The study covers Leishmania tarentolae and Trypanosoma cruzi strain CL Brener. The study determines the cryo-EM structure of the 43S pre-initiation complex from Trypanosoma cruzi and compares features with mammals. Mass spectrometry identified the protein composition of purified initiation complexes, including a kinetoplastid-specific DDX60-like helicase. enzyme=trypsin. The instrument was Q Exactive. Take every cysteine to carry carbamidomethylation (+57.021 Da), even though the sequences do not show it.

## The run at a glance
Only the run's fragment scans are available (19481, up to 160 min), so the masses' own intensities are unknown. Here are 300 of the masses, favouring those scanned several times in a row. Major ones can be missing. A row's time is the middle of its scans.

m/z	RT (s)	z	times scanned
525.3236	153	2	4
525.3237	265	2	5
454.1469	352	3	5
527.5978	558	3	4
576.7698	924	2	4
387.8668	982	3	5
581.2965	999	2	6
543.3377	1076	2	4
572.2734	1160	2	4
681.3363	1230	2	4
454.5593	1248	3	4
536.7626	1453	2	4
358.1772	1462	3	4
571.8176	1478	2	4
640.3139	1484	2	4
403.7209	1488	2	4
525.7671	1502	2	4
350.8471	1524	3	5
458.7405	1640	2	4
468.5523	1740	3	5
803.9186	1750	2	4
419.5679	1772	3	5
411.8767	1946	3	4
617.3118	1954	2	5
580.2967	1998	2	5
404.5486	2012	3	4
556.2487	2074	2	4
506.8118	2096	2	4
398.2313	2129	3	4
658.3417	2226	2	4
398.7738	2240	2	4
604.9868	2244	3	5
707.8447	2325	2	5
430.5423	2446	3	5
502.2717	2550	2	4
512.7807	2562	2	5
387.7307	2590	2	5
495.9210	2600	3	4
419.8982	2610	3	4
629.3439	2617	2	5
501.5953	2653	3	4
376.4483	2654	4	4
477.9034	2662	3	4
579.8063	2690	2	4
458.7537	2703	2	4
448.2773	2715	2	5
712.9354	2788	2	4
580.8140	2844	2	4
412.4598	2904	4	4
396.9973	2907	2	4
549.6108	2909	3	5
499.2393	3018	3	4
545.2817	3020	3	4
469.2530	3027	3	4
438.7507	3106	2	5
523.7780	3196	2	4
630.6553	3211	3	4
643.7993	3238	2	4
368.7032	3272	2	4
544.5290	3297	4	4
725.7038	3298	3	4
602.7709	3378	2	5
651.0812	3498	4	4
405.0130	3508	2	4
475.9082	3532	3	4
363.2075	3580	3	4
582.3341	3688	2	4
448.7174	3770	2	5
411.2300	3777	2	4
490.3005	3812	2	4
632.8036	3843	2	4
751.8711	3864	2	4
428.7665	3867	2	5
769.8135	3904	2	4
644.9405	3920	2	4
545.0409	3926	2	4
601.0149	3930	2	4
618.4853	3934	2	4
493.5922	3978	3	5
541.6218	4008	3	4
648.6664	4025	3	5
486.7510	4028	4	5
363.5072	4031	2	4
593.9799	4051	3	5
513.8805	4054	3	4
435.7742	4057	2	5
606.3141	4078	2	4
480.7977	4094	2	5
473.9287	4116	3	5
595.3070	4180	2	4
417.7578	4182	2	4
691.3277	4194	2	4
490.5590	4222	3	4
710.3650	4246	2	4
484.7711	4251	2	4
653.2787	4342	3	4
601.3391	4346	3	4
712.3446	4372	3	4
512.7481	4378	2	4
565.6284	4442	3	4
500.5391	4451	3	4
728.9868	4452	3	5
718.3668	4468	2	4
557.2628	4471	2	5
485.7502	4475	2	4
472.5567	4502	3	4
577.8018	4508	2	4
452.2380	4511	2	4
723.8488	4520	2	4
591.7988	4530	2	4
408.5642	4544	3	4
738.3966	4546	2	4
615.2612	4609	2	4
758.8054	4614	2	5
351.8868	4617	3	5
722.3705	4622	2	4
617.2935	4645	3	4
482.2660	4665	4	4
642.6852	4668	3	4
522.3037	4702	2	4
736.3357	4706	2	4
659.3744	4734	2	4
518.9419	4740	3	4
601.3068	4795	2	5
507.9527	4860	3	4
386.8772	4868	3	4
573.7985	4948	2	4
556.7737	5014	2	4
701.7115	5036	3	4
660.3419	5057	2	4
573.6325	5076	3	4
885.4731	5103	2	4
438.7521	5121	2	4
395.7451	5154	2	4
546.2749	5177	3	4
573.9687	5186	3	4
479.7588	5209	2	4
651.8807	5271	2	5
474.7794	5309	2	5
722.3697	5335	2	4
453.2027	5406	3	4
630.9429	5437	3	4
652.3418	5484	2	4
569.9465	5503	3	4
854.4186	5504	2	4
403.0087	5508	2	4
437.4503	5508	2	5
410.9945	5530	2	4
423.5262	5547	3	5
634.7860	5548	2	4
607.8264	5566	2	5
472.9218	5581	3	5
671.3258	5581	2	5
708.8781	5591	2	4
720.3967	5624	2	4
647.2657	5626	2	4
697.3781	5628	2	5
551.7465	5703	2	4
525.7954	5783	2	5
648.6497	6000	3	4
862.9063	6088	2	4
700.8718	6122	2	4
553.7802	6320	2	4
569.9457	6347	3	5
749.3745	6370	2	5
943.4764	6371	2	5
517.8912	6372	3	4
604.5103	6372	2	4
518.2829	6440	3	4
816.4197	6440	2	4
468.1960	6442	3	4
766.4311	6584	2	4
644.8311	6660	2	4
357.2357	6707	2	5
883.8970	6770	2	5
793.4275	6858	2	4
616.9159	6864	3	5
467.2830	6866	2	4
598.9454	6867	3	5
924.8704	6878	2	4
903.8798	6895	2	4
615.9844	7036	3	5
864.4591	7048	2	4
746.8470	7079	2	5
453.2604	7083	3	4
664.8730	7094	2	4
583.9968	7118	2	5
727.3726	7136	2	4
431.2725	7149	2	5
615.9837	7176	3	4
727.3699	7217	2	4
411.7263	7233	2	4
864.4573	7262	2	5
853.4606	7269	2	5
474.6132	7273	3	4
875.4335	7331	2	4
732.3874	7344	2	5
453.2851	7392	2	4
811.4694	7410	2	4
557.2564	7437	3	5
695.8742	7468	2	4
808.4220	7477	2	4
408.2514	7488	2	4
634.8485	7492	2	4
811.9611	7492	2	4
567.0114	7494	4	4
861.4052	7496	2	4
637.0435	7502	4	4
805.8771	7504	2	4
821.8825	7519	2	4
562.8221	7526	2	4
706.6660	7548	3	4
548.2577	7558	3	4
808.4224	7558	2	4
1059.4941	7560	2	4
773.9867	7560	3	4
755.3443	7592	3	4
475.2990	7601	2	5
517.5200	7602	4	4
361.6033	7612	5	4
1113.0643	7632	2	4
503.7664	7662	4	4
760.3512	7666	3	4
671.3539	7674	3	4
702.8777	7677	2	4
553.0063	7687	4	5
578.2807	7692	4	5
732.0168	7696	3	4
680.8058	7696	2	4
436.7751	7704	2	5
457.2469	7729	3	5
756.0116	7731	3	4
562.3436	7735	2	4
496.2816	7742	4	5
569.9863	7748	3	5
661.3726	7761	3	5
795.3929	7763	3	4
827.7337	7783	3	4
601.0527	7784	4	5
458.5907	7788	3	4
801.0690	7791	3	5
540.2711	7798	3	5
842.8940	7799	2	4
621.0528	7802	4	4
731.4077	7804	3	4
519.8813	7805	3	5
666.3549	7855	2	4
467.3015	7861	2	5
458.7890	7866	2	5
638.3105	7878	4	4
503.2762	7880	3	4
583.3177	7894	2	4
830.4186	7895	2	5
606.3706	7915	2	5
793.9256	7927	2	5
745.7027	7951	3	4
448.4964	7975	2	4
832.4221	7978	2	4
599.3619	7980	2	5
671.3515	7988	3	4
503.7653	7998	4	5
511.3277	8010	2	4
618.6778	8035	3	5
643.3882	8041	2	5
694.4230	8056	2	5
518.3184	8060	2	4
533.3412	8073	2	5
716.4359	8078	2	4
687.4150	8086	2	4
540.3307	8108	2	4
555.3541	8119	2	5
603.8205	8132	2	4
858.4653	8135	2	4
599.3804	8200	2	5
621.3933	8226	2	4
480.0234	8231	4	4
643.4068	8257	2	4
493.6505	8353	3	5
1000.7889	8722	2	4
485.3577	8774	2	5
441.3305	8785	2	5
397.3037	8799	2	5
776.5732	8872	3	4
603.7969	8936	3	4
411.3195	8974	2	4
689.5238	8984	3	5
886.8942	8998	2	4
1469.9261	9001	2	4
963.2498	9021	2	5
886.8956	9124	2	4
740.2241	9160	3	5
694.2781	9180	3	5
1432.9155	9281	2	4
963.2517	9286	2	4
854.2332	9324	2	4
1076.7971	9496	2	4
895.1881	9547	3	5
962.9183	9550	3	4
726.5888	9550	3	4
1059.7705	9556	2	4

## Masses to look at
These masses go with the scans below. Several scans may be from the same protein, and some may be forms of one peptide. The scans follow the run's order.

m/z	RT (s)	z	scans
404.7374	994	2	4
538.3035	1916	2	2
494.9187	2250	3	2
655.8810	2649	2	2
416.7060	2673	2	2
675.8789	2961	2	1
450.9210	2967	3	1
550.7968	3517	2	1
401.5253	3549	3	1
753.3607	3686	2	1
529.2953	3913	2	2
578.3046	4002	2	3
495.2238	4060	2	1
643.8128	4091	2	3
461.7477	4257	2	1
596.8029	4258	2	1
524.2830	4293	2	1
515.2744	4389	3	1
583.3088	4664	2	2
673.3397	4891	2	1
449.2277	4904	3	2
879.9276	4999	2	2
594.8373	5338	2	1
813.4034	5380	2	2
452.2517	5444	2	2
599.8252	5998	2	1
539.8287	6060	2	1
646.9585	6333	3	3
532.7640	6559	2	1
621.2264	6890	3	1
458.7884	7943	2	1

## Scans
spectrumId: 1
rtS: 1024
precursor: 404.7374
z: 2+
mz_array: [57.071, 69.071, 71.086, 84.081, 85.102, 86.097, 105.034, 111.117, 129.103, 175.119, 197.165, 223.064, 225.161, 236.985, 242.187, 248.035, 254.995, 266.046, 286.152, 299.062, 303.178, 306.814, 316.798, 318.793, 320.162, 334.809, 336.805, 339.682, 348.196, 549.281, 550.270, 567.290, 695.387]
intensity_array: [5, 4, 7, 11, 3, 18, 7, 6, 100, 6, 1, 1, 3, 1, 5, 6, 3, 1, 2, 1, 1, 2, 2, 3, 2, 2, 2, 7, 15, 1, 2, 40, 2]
First choice: no reliable match

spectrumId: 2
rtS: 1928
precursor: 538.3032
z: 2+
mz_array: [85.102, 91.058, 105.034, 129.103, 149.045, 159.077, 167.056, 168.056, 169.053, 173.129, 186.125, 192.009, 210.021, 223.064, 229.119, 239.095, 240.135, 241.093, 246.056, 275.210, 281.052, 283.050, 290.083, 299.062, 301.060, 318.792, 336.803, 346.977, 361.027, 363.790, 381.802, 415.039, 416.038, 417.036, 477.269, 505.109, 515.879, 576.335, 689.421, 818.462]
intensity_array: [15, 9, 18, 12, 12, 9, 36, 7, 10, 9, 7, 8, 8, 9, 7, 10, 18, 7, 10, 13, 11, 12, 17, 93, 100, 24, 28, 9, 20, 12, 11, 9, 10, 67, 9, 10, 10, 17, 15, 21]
First choice: GTVEIVSDKK
Assignment confidence: 90%
Protein: Large ribosomal subunit protein uL10 (P26796, Trypanosoma cruzi)
Marked peaks:
y2	275.210
y4	477.269
y5	576.335
y6	689.421
y7	818.462
b2	159.077
y1-18	129.103
b3-18	240.135

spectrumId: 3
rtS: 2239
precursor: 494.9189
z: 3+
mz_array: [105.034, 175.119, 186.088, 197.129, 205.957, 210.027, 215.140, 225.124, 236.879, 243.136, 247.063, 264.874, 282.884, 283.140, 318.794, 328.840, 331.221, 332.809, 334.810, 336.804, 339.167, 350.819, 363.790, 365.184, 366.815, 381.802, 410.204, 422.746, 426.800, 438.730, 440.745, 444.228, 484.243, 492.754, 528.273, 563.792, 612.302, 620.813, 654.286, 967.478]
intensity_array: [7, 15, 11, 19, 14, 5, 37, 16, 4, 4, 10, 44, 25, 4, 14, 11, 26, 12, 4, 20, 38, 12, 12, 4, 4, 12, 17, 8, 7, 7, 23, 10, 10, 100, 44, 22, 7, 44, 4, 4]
First choice: ELNAAPNAAGAGDRR
Assignment confidence: 98%
Protein: Bystin (ECC02_000145, A0A7J6YIQ9, Trypanosoma cruzi)
Marked peaks:
y1	175.119
y2	331.221
y9(2+)	444.228
y10(2+)	492.754
y11(2+)	528.273
y12(2+)	563.792
y13(2+)	620.813
b2	243.136
y10-17	967.478
y10-17(2+)	484.243
y13-17(2+)	612.302
b2-18	225.124
b3-18	339.167
b4-18	410.204
a2	215.140
NA internal	186.088
APN internal	283.140

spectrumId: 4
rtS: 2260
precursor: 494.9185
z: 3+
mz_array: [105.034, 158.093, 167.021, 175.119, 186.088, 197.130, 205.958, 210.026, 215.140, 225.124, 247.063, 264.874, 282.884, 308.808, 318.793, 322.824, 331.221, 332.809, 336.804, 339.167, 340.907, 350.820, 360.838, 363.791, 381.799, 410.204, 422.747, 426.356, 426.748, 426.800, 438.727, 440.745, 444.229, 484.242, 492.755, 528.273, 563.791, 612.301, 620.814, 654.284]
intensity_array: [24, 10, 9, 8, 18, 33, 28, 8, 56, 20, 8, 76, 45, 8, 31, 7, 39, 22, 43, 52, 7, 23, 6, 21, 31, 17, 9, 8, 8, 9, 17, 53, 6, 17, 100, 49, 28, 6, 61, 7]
The same precursor as scan 3 and at about the same time. The peaks in common include that scan's y1, y2, y9(2+), y10(2+), y11(2+), y12(2+) and y13(2+).
First choice: ELNAAPNAAGAGDRR
Assignment confidence: 98%
Protein: Bystin (ECC02_000145, A0A7J6YIQ9, Trypanosoma cruzi)
Marked peaks:
y1	175.119
y2	331.221
y9(2+)	444.229
y10(2+)	492.755
y11(2+)	528.273
y12(2+)	563.791
y13(2+)	620.814
y1-17	158.093
y10-17(2+)	484.242
y13-17(2+)	612.301
b2-18	225.124
b3-18	339.167
b4-18	410.204
a2	215.140
NA internal	186.088

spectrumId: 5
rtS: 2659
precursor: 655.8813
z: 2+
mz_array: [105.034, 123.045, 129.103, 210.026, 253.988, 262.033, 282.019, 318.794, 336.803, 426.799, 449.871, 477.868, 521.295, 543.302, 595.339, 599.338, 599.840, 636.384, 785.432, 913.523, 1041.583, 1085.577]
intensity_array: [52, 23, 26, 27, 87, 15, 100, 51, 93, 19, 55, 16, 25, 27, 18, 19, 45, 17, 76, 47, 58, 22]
First choice: no peptide assigned

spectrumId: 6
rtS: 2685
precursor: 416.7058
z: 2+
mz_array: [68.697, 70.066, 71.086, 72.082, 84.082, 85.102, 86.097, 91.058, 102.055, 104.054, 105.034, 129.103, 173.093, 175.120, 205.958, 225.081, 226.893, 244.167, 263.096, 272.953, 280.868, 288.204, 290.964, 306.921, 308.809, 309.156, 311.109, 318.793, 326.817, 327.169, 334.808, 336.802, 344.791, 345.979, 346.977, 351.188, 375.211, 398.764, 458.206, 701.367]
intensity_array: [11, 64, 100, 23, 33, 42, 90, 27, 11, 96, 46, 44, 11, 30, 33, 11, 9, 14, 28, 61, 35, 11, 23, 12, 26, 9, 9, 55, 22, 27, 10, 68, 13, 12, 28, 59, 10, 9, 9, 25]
First choice: MPTQMPK
Assignment confidence: 30%
Protein: LysM domain-containing protein (Tc00.1047053507941.10, Q4DEM5, Trypanosoma cruzi), if the peptide is right
Marked peaks:
y2	244.167
y3	375.211
y6	701.367
y6(2+)	351.188
b4	458.206
y1-18	129.103
PTQ-18 internal	309.156
PTQ internal	327.169
imm P	70.066
imm K-17	84.082
imm M	104.054

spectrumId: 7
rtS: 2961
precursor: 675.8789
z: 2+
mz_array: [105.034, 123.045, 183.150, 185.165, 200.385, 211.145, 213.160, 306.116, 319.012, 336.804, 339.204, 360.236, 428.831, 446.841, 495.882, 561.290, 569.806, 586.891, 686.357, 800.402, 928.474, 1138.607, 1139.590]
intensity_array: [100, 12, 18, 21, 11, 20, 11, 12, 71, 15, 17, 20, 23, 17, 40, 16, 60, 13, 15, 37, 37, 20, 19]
First choice: VLPLQNPNN[+0.9840]GKR
Assignment confidence: 85%
Protein: LysM domain-containing protein (Tc00.1047053507941.10, Q4DEM5, Trypanosoma cruzi)
Marked peaks:
y3	360.236
y6	686.357
y7	800.402
y8	928.474
y10	1138.607
y10(2+)	569.806
b2	213.160
y10-17(2+)	561.290
a2	185.165
PLQ internal	339.204

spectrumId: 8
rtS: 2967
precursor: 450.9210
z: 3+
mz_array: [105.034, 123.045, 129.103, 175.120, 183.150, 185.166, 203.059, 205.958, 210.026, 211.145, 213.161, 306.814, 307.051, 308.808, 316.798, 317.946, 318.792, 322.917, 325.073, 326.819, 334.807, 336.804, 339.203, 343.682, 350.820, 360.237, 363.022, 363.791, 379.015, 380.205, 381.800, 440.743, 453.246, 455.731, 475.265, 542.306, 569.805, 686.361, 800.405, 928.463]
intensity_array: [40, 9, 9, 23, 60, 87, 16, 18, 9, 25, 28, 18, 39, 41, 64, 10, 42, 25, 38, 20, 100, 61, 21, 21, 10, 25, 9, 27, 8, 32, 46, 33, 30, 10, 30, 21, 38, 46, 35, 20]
The same neutral mass as scan 7, at another charge and at about the same time. Shared peaks include that scan's b2, y3, y6, y7, y8 and y10(2+).
First choice: VLPLQNPNN[+0.9840]GKR
Assignment confidence: 98%
Protein: LysM domain-containing protein (Tc00.1047053507941.10, Q4DEM5, Trypanosoma cruzi)
Marked peaks:
y1	175.120
y3	360.237
y4	475.265
y6	686.361
y6(2+)	343.682
y7	800.405
y8	928.463
y10(2+)	569.805
y10(3+)	380.205
b2	213.161
a2	185.166
PLQ internal	339.203
PLQN internal	453.246

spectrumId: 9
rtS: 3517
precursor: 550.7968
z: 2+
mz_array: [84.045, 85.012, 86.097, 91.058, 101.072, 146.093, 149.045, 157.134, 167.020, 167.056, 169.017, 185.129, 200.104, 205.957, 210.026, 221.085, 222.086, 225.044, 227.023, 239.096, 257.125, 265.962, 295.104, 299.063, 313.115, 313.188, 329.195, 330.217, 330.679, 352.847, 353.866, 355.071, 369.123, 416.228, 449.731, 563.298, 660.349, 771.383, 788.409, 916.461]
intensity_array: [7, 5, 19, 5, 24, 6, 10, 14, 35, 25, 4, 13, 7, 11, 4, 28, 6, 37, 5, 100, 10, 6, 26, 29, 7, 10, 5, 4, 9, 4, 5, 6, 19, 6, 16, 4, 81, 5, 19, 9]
First choice: LAQQPFSGPR
Assignment confidence: 99%
Protein: Bystin (ECC02_000145, A0A7J6YIQ9, Trypanosoma cruzi)
Marked peaks:
y3	329.195
y4	416.228
y5	563.298
y6	660.349
y6(2+)	330.679
y7	788.409
y8	916.461
b2	185.129
b3	313.188
y7-17	771.383
y8-18(2+)	449.731
a2	157.134
imm Q-17	84.045
imm L/I	86.097
imm Q	101.072

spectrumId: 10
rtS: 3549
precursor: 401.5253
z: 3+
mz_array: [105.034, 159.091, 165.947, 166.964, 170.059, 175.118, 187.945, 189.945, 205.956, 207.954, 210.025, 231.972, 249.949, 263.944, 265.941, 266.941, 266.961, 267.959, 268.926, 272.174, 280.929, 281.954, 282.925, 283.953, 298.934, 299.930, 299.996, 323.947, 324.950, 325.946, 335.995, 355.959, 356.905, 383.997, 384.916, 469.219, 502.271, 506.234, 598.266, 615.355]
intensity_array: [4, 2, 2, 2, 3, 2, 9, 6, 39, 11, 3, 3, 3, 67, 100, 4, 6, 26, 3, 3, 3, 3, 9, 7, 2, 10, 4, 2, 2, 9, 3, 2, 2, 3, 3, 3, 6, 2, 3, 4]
First choice: GREYVEYMR
Assignment confidence: 90%
Protein: LysM domain-containing protein (Tc00.1047053507941.10, Q4DEM5, Trypanosoma cruzi)
Marked peaks:
y1	175.118
y3	469.219
y4	598.266
b4	506.234

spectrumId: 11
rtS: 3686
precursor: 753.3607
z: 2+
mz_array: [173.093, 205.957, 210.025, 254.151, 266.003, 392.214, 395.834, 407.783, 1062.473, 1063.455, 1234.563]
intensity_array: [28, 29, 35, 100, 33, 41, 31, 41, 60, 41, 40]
First choice: ATVATYEYNTSTGK
Assignment confidence: 90%
Protein: Trafficking protein particle complex subunit (Tc00.1047053509979.230, Q4E2D1, Trypanosoma cruzi)
Marked peaks:
y4	392.214
y9	1062.473
y11	1234.563
b2	173.093
b3-18	254.151

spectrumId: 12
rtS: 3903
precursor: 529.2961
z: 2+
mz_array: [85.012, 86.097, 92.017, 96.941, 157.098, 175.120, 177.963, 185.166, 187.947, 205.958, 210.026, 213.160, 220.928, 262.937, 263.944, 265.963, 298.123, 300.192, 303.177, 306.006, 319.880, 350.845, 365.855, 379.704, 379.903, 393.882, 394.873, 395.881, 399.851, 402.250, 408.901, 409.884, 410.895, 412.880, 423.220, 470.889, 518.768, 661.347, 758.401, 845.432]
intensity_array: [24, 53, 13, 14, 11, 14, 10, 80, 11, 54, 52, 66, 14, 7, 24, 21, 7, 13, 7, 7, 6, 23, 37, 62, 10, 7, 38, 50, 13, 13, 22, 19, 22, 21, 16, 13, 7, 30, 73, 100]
First choice: VLSPMQVQR
Assignment confidence: 99%
Protein: LysM domain-containing protein (Tc00.1047053507941.10, Q4DEM5, Trypanosoma cruzi)
Marked peaks:
y1	175.120
y2	303.177
y3	402.250
y5	661.347
y6	758.401
y6(2+)	379.704
y7	845.432
y7(2+)	423.220
b2	213.160
b3	300.192
a2	185.166
imm L/I	86.097

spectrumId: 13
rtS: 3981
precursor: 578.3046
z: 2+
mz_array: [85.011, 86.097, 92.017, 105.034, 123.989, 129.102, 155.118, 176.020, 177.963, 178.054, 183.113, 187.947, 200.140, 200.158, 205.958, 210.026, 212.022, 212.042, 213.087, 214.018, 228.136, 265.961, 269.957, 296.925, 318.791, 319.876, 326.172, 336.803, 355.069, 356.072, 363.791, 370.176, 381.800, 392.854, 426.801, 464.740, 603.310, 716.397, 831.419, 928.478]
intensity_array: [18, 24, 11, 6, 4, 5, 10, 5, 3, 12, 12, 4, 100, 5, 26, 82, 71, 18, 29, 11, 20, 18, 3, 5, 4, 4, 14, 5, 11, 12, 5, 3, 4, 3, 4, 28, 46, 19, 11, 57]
First choice: NIPDLPSNASK
Assignment confidence: 90%
Protein: LysM domain-containing protein (Tc00.1047053507941.10, Q4DEM5, Trypanosoma cruzi)
Marked peaks:
y6	603.310
y7	716.397
y8	831.419
y9	928.478
y9(2+)	464.740
b2	228.136
y1-18	129.102
a2	200.140
PD internal	213.087
IPD internal	326.172
PSNA internal	370.176
imm L/I	86.097

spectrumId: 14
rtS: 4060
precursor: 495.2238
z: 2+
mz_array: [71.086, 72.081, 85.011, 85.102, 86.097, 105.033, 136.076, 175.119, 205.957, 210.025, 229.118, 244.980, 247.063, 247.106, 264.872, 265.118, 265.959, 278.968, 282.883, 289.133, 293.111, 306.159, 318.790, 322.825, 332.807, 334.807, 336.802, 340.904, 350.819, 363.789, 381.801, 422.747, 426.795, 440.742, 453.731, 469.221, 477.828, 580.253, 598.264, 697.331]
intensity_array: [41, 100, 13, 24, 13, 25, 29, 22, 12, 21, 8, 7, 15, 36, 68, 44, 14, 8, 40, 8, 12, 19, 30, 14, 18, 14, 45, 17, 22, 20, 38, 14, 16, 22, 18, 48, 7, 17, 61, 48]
Relative to scan 10, the neutral mass is about 213.12 Da lighter. Recurring here: that scan's y1, y3 and y4. Moved by the same mass: scan 10's b4 to 293.111 (b2 here).
First choice: EYVEYMR
Assignment confidence: 99%
Protein: LysM domain-containing protein (Tc00.1047053507941.10, Q4DEM5, Trypanosoma cruzi)
Marked peaks:
y1	175.119
y2	306.159
y3	469.221
y4	598.264
y5	697.331
b2	293.111
y2-17	289.133
y4-18	580.253
a2	265.118
imm V	72.081
imm Y	136.076

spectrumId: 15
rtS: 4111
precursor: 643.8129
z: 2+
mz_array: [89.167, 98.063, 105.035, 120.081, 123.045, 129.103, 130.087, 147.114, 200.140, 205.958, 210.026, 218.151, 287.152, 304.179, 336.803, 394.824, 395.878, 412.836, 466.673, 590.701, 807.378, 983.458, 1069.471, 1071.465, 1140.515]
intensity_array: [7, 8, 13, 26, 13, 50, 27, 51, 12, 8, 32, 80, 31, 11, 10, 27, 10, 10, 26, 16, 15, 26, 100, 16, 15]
First choice: FRPYNEFDAK
Assignment confidence: 90%
Protein: LysM domain-containing protein (Tc00.1047053507941.10, Q4DEM5, Trypanosoma cruzi)
Marked peaks:
y1	147.114
y2	218.151
y8	983.458
b2	304.179
b6	807.378
b8	1069.471
b9	1140.515
y1-18	129.103
y1-17	130.087
y2-18	200.140
b2-17	287.152
imm F	120.081

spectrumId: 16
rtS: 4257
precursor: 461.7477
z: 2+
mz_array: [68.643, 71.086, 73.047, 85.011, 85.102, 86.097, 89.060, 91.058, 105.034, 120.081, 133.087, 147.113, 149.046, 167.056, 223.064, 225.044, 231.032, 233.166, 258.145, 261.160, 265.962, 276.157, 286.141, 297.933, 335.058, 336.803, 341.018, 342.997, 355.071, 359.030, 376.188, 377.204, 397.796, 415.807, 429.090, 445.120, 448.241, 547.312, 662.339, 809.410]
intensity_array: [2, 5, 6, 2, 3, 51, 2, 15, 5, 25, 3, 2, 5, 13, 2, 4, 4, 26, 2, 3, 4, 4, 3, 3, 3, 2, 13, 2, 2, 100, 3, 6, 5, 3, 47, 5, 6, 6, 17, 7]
First choice: LFDVATEK
Assignment confidence: 99%
Protein: 60S ribosomal protein L7a (Tc00.1047053506401.320, Q4E3R2, Trypanosoma cruzi)
Marked peaks:
y1	147.113
y2	276.157
y3	377.204
y4	448.241
y5	547.312
y6	662.339
y7	809.410
b2	261.160
b3	376.188
y2-18	258.145
a2	233.166
DVA internal	286.141
imm L/I	86.097
imm F	120.081

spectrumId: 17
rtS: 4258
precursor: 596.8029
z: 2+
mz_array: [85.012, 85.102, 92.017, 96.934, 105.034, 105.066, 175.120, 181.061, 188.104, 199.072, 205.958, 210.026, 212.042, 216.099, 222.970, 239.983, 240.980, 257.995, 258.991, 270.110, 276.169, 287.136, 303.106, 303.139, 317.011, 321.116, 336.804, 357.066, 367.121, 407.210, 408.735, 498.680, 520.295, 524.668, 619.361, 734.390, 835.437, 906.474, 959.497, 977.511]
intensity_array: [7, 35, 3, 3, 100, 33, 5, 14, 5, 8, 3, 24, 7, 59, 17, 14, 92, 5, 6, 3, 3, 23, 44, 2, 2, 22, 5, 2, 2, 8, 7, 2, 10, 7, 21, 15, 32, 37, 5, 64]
First choice: SQAATDVLMTR
Assignment confidence: 99%
Protein: LysM domain-containing protein (Tc00.1047053507941.10, Q4DEM5, Trypanosoma cruzi)
Marked peaks:
y1	175.120
y2	276.169
y3	407.210
y4	520.295
y5	619.361
y6	734.390
y7	835.437
y8	906.474
y9	977.511
b2	216.099
b3	287.136
y9-18	959.497
b2-17	199.072
b3-17	270.110
a2	188.104

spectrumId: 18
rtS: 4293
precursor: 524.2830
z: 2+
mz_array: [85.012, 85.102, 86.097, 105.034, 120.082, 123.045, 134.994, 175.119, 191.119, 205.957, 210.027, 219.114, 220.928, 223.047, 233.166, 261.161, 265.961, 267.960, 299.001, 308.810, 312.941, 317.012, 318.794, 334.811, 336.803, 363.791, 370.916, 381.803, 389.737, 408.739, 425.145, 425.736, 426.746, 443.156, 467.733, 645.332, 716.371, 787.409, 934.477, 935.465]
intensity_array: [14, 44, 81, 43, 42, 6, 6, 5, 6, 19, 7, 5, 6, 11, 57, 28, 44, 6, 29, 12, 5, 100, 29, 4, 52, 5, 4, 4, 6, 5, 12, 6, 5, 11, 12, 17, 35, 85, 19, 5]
First choice: IFAANLNER
Assignment confidence: 99%
Protein: Bystin (ECC02_000145, A0A7J6YIQ9, Trypanosoma cruzi)
Marked peaks:
y1	175.119
y5	645.332
y6	716.371
y7	787.409
y8	934.477
b2	261.161
a2	233.166
FA-28 internal	191.119
FA internal	219.114
imm L/I	86.097
imm F	120.082

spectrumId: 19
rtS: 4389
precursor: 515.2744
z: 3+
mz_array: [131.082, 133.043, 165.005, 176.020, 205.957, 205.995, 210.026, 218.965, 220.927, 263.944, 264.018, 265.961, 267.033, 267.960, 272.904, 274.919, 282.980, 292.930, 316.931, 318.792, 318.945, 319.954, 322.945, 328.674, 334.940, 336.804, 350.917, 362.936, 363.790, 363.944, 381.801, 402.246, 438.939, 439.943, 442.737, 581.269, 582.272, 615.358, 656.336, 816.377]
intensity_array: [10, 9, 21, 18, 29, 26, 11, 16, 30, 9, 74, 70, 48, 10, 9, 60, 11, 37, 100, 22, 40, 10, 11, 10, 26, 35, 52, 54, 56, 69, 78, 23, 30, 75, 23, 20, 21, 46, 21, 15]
First choice: RLEEQCLNVINR
Assignment confidence: 90%
Protein: LysM domain-containing protein (Tc00.1047053507941.10, Q4DEM5, Trypanosoma cruzi)
Marked peaks:
y3	402.246
y5	615.358
b5	656.336
b5(2+)	328.674
imm C(cam)	133.043

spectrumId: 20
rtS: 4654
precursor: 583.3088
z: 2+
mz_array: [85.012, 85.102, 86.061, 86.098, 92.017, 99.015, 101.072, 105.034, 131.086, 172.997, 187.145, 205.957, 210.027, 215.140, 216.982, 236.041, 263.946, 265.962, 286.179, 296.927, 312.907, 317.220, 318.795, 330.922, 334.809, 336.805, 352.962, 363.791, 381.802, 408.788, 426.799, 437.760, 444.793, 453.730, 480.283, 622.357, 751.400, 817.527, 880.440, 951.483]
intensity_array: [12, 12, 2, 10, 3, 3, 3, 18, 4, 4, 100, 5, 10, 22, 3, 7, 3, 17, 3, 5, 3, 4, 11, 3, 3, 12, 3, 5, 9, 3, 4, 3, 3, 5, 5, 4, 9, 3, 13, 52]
First choice: TIAEEAAYGIK
Assignment confidence: 99%
Protein: LysM domain-containing protein (Tc00.1047053507941.10, Q4DEM5, Trypanosoma cruzi)
Marked peaks:
y3	317.220
y4	480.283
y6	622.357
y7	751.400
y8	880.440
y9	951.483
b2	215.140
b3	286.179
a2	187.145
imm L/I	86.098

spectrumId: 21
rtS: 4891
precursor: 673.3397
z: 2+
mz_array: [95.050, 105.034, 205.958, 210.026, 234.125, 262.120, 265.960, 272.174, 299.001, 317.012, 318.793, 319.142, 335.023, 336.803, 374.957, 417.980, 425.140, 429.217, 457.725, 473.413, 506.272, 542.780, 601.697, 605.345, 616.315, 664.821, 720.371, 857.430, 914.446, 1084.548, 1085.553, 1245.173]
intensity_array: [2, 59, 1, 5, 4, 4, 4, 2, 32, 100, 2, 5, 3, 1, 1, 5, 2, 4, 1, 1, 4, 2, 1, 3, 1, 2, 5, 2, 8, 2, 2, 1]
First choice: NFGIGHDVPYAR
Assignment confidence: 90%
Protein: 60S ribosomal protein L7a (Tc00.1047053506401.320, Q4E3R2, Trypanosoma cruzi)
Marked peaks:
y4	506.272
y5	605.345
y6	720.371
y7	857.430
y7(2+)	429.217
y8	914.446
y8(2+)	457.725
y10	1084.548
y10(2+)	542.780
y11(2+)	616.315
b2	262.120
b3	319.142
a2	234.125
parent-17(2+)	664.821
y10 M+1	1085.553

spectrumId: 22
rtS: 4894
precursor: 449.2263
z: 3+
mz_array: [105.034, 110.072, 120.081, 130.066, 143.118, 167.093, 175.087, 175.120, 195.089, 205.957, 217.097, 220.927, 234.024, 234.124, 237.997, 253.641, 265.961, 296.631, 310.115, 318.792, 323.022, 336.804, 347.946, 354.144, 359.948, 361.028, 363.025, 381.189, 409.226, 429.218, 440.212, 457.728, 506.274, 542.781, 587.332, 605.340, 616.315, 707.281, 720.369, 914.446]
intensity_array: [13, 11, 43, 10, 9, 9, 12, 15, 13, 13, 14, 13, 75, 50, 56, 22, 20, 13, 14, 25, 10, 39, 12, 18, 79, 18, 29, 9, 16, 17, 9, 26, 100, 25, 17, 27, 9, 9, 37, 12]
The same neutral mass as scan 21, at another charge and at about the same time. Shared peaks include scan 21's y4, y5, y6, y7(2+), y8, y8(2+), y10(2+) and y11(2+).
First choice: NFGIGHDVPYAR
Assignment confidence: 99%
Protein: 60S ribosomal protein L7a (Tc00.1047053506401.320, Q4E3R2, Trypanosoma cruzi)
Marked peaks:
y1	175.120
y3	409.226
y4	506.274
y4(2+)	253.641
y5	605.340
y6	720.369
y7(2+)	429.218
y8	914.446
y8(2+)	457.728
y10(2+)	542.781
y11(2+)	616.315
a2	234.124
GH-28 internal	167.093
GH internal	195.089
GHD internal	310.115
imm H	110.072
imm F	120.081

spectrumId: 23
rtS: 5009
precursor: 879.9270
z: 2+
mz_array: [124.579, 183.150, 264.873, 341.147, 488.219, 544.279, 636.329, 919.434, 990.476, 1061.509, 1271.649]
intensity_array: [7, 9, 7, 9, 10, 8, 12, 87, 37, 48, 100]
First choice: FDGPAPIAAPQNMNSTK
Assignment confidence: 90%
Protein: LysM domain-containing protein (Tc00.1047053507941.10, Q4DEM5, Trypanosoma cruzi)
Marked peaks:
y8	919.434
y9	990.476
y10	1061.509
y12	1271.649
y12(2+)	636.329
b5	488.219
DGPA internal	341.147

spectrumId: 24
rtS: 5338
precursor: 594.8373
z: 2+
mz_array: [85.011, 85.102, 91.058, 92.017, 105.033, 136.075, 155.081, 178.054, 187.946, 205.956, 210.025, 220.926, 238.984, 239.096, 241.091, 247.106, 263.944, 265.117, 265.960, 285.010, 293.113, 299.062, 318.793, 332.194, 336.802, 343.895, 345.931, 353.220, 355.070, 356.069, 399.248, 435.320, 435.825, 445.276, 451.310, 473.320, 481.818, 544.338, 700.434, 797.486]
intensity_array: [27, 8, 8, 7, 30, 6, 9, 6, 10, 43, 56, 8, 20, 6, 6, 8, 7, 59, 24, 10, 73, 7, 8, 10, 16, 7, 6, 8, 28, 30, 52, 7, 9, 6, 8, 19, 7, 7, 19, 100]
First choice: EYVPGVVLNAK
Assignment confidence: 99%
Protein: Trafficking protein particle complex subunit (Tc00.1047053509979.230, Q4E2D1, Trypanosoma cruzi)
Marked peaks:
y3	332.194
y4	445.276
y7	700.434
y8	797.486
y8(2+)	399.248
b2	293.113
a2	265.117
PG internal	155.081
VPGV internal	353.220
imm Y	136.075

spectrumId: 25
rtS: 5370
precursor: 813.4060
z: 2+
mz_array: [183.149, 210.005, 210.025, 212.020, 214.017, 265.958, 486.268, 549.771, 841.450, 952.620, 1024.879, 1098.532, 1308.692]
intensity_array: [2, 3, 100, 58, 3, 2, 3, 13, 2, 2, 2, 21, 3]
First choice: SETPLPCAGNIPVDR
Assignment confidence: 90%
Protein: LysM domain-containing protein (Tc00.1047053507941.10, Q4DEM5, Trypanosoma cruzi)
Marked peaks:
y4	486.268
y8	841.450
y10	1098.532
y10(2+)	549.771
y12	1308.692

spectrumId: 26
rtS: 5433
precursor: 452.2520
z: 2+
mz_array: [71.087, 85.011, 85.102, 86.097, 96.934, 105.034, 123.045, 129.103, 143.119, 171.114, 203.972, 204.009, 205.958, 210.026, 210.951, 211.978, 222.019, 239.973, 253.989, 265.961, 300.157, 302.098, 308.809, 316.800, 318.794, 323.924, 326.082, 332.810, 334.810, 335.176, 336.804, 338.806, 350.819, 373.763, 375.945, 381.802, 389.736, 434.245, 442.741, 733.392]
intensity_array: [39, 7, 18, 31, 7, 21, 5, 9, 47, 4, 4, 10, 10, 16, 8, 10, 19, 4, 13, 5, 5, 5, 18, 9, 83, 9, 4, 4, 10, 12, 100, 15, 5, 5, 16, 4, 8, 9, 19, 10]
First choice: GLGELVMGK
Assignment confidence: 90%
Protein: Large ribosomal subunit protein uL10 (P26796, Trypanosoma cruzi)
Marked peaks:
y3	335.176
y4	434.245
y7	733.392
b2	171.114
y1-18	129.103
a2	143.119
imm L/I	86.097

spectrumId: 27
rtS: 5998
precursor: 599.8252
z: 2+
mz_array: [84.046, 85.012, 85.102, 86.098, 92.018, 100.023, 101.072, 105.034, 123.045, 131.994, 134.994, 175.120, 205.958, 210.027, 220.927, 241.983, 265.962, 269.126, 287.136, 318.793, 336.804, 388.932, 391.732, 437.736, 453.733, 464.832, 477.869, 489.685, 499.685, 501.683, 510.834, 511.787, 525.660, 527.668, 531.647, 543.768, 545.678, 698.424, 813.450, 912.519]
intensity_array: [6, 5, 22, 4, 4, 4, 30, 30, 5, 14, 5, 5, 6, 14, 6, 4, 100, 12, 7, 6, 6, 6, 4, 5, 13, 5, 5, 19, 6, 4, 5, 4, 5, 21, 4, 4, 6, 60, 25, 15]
First choice: ASQVDPLEALR
Assignment confidence: 90%
Protein: Trafficking protein particle complex subunit (Tc00.1047053509979.230, Q4E2D1, Trypanosoma cruzi)
Marked peaks:
y1	175.120
y6	698.424
y7	813.450
y8	912.519
b3	287.136
y9-18(2+)	511.787
b3-18	269.126
imm E-18	84.046
imm L/I	86.098
imm Q	101.072

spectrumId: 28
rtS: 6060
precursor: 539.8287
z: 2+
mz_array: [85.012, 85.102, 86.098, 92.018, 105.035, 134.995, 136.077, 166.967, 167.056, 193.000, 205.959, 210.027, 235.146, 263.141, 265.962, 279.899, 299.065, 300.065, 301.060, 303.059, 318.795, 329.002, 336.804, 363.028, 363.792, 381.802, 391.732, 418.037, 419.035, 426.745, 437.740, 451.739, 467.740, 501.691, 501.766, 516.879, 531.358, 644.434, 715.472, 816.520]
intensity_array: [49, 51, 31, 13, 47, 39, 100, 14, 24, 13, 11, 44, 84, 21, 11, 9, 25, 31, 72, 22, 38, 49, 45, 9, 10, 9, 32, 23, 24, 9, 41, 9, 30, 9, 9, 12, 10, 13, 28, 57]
First choice: VYTAIGTILK
Assignment confidence: 90%
Protein: Bystin (ECC02_000145, A0A7J6YIQ9, Trypanosoma cruzi)
Marked peaks:
y5	531.358
y6	644.434
y7	715.472
y8	816.520
b2	263.141
a2	235.146
imm L/I	86.098
imm Y	136.077

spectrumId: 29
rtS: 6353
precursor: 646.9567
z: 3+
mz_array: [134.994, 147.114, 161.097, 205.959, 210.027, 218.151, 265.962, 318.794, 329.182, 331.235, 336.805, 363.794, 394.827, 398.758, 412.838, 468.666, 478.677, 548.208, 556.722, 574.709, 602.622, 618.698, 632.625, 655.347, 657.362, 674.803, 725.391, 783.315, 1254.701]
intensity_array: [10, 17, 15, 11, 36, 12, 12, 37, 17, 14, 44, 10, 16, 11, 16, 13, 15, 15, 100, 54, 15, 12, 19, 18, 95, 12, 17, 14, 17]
First choice: none found

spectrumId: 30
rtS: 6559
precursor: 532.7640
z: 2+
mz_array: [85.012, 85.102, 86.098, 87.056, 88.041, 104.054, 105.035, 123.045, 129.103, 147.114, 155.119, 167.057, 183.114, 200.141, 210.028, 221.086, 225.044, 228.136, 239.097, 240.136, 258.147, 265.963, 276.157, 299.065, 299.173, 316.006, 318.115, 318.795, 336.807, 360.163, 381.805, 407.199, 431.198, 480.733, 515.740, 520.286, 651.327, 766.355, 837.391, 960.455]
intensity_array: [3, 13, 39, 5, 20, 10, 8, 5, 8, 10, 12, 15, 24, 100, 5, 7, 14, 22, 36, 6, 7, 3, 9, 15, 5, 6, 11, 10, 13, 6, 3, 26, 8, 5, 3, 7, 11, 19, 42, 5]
First choice: NLADMIMEK
Assignment confidence: 90%
Protein: Bystin (ECC02_000145, A0A7J6YIQ9, Trypanosoma cruzi)
Marked peaks:
y1	147.114
y2	276.157
y3	407.199
y4	520.286
y5	651.327
y6	766.355
y7	837.391
b2	228.136
b3	299.173
y1-18	129.103
y2-18	258.147
a1	87.056
a2	200.141
ADM internal	318.115
DMI internal	360.163
LADM internal	431.198
imm L/I	86.098
imm D	88.041
imm M	104.054

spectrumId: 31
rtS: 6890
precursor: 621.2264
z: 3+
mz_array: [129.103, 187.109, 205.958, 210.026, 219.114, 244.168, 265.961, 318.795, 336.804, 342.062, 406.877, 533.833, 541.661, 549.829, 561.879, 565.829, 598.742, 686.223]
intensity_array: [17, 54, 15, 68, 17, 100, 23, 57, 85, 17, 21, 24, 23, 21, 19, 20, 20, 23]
First choice: unknown

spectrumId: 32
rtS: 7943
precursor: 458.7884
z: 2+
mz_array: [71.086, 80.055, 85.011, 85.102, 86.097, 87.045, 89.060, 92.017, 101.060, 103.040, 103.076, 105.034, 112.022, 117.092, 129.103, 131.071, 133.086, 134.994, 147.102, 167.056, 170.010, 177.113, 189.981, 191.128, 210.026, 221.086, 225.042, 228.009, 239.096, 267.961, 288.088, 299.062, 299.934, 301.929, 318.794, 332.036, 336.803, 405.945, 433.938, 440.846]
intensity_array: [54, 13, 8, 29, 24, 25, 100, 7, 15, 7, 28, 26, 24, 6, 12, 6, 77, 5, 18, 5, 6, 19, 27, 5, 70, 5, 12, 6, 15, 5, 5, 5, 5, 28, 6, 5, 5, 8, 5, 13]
First choice: no reliable match

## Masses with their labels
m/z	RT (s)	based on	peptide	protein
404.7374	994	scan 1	not assigned	-
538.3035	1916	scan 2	GTVEIVSDKK	Large ribosomal subunit protein uL10 (P26796)
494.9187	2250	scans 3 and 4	ELNAAPNAAGAGDRR	Bystin (A0A7J6YIQ9)
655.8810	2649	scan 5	not assigned	-
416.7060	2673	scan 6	MPTQMPK (only a guess)	LysM domain-containing protein (Q4DEM5), if the peptide is right
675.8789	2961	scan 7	VLPLQNPNN[+0.9840]GKR	LysM domain-containing protein (Q4DEM5)
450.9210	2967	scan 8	VLPLQNPNN[+0.9840]GKR	LysM domain-containing protein (Q4DEM5)
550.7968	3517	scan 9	LAQQPFSGPR	Bystin (A0A7J6YIQ9)
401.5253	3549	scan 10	GREYVEYMR	LysM domain-containing protein (Q4DEM5)
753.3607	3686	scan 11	ATVATYEYNTSTGK	Trafficking protein particle complex subunit (Q4E2D1)
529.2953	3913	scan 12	VLSPMQVQR	LysM domain-containing protein (Q4DEM5)
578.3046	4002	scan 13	NIPDLPSNASK	LysM domain-containing protein (Q4DEM5)
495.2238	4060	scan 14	EYVEYMR	LysM domain-containing protein (Q4DEM5)
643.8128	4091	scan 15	FRPYNEFDAK	LysM domain-containing protein (Q4DEM5)
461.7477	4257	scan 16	LFDVATEK	60S ribosomal protein L7a (Q4E3R2)
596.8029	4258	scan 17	SQAATDVLMTR	LysM domain-containing protein (Q4DEM5)
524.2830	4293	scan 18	IFAANLNER	Bystin (A0A7J6YIQ9)
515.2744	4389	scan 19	RLEEQCLNVINR	LysM domain-containing protein (Q4DEM5)
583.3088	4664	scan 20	TIAEEAAYGIK	LysM domain-containing protein (Q4DEM5)
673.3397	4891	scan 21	NFGIGHDVPYAR	60S ribosomal protein L7a (Q4E3R2)
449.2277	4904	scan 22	NFGIGHDVPYAR	60S ribosomal protein L7a (Q4E3R2)
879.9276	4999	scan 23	FDGPAPIAAPQNMNSTK	LysM domain-containing protein (Q4DEM5)
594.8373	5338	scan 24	EYVPGVVLNAK	Trafficking protein particle complex subunit (Q4E2D1)
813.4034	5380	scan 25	SETPLPCAGNIPVDR	LysM domain-containing protein (Q4DEM5)
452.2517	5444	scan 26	GLGELVMGK	Large ribosomal subunit protein uL10 (P26796)
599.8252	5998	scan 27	ASQVDPLEALR	Trafficking protein particle complex subunit (Q4E2D1)
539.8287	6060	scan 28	VYTAIGTILK	Bystin (A0A7J6YIQ9)
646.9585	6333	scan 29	not assigned	-
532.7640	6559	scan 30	NLADMIMEK	Bystin (A0A7J6YIQ9)
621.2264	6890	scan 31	not assigned	-
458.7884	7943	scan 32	not assigned	-

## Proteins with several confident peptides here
- Scans 2 and 26: 2 peptides of Large ribosomal subunit protein uL10 (P26796, Trypanosoma cruzi). These scans cover residues 47-55 and 157-166 of its 323 residues.
- Scans 3, 4, 9, 18, 28 and 30: 5 peptides of Bystin (ECC02_000145, A0A7J6YIQ9, Trypanosoma cruzi). These scans cover residues 237-245, 280-289, 332-340, 425-434 and 519-533 of its 533 residues.
- Scans 7, 8, 10, 12, 13, 14, 15, 17, 19, 20, 23 and 25: 11 peptides of LysM domain-containing protein (Tc00.1047053507941.10, Q4DEM5, Trypanosoma cruzi). These scans cover residues 23-39, 100-118, 175-183, 188-202, 331-342, 540-551 and 674-706 of its 818 residues. Scan 6 may belong here too.
- Scans 11, 24 and 27: 3 peptides of Trafficking protein particle complex subunit (Tc00.1047053509979.230, Q4E2D1, Trypanosoma cruzi). These scans cover residues 45-55 and 74-98 of its 256 residues.
- Scans 16, 21 and 22: 2 peptides of 60S ribosomal protein L7a (Tc00.1047053506401.320, Q4E3R2, Trypanosoma cruzi). These scans cover residues 91-102 and 167-174 of its 319 residues.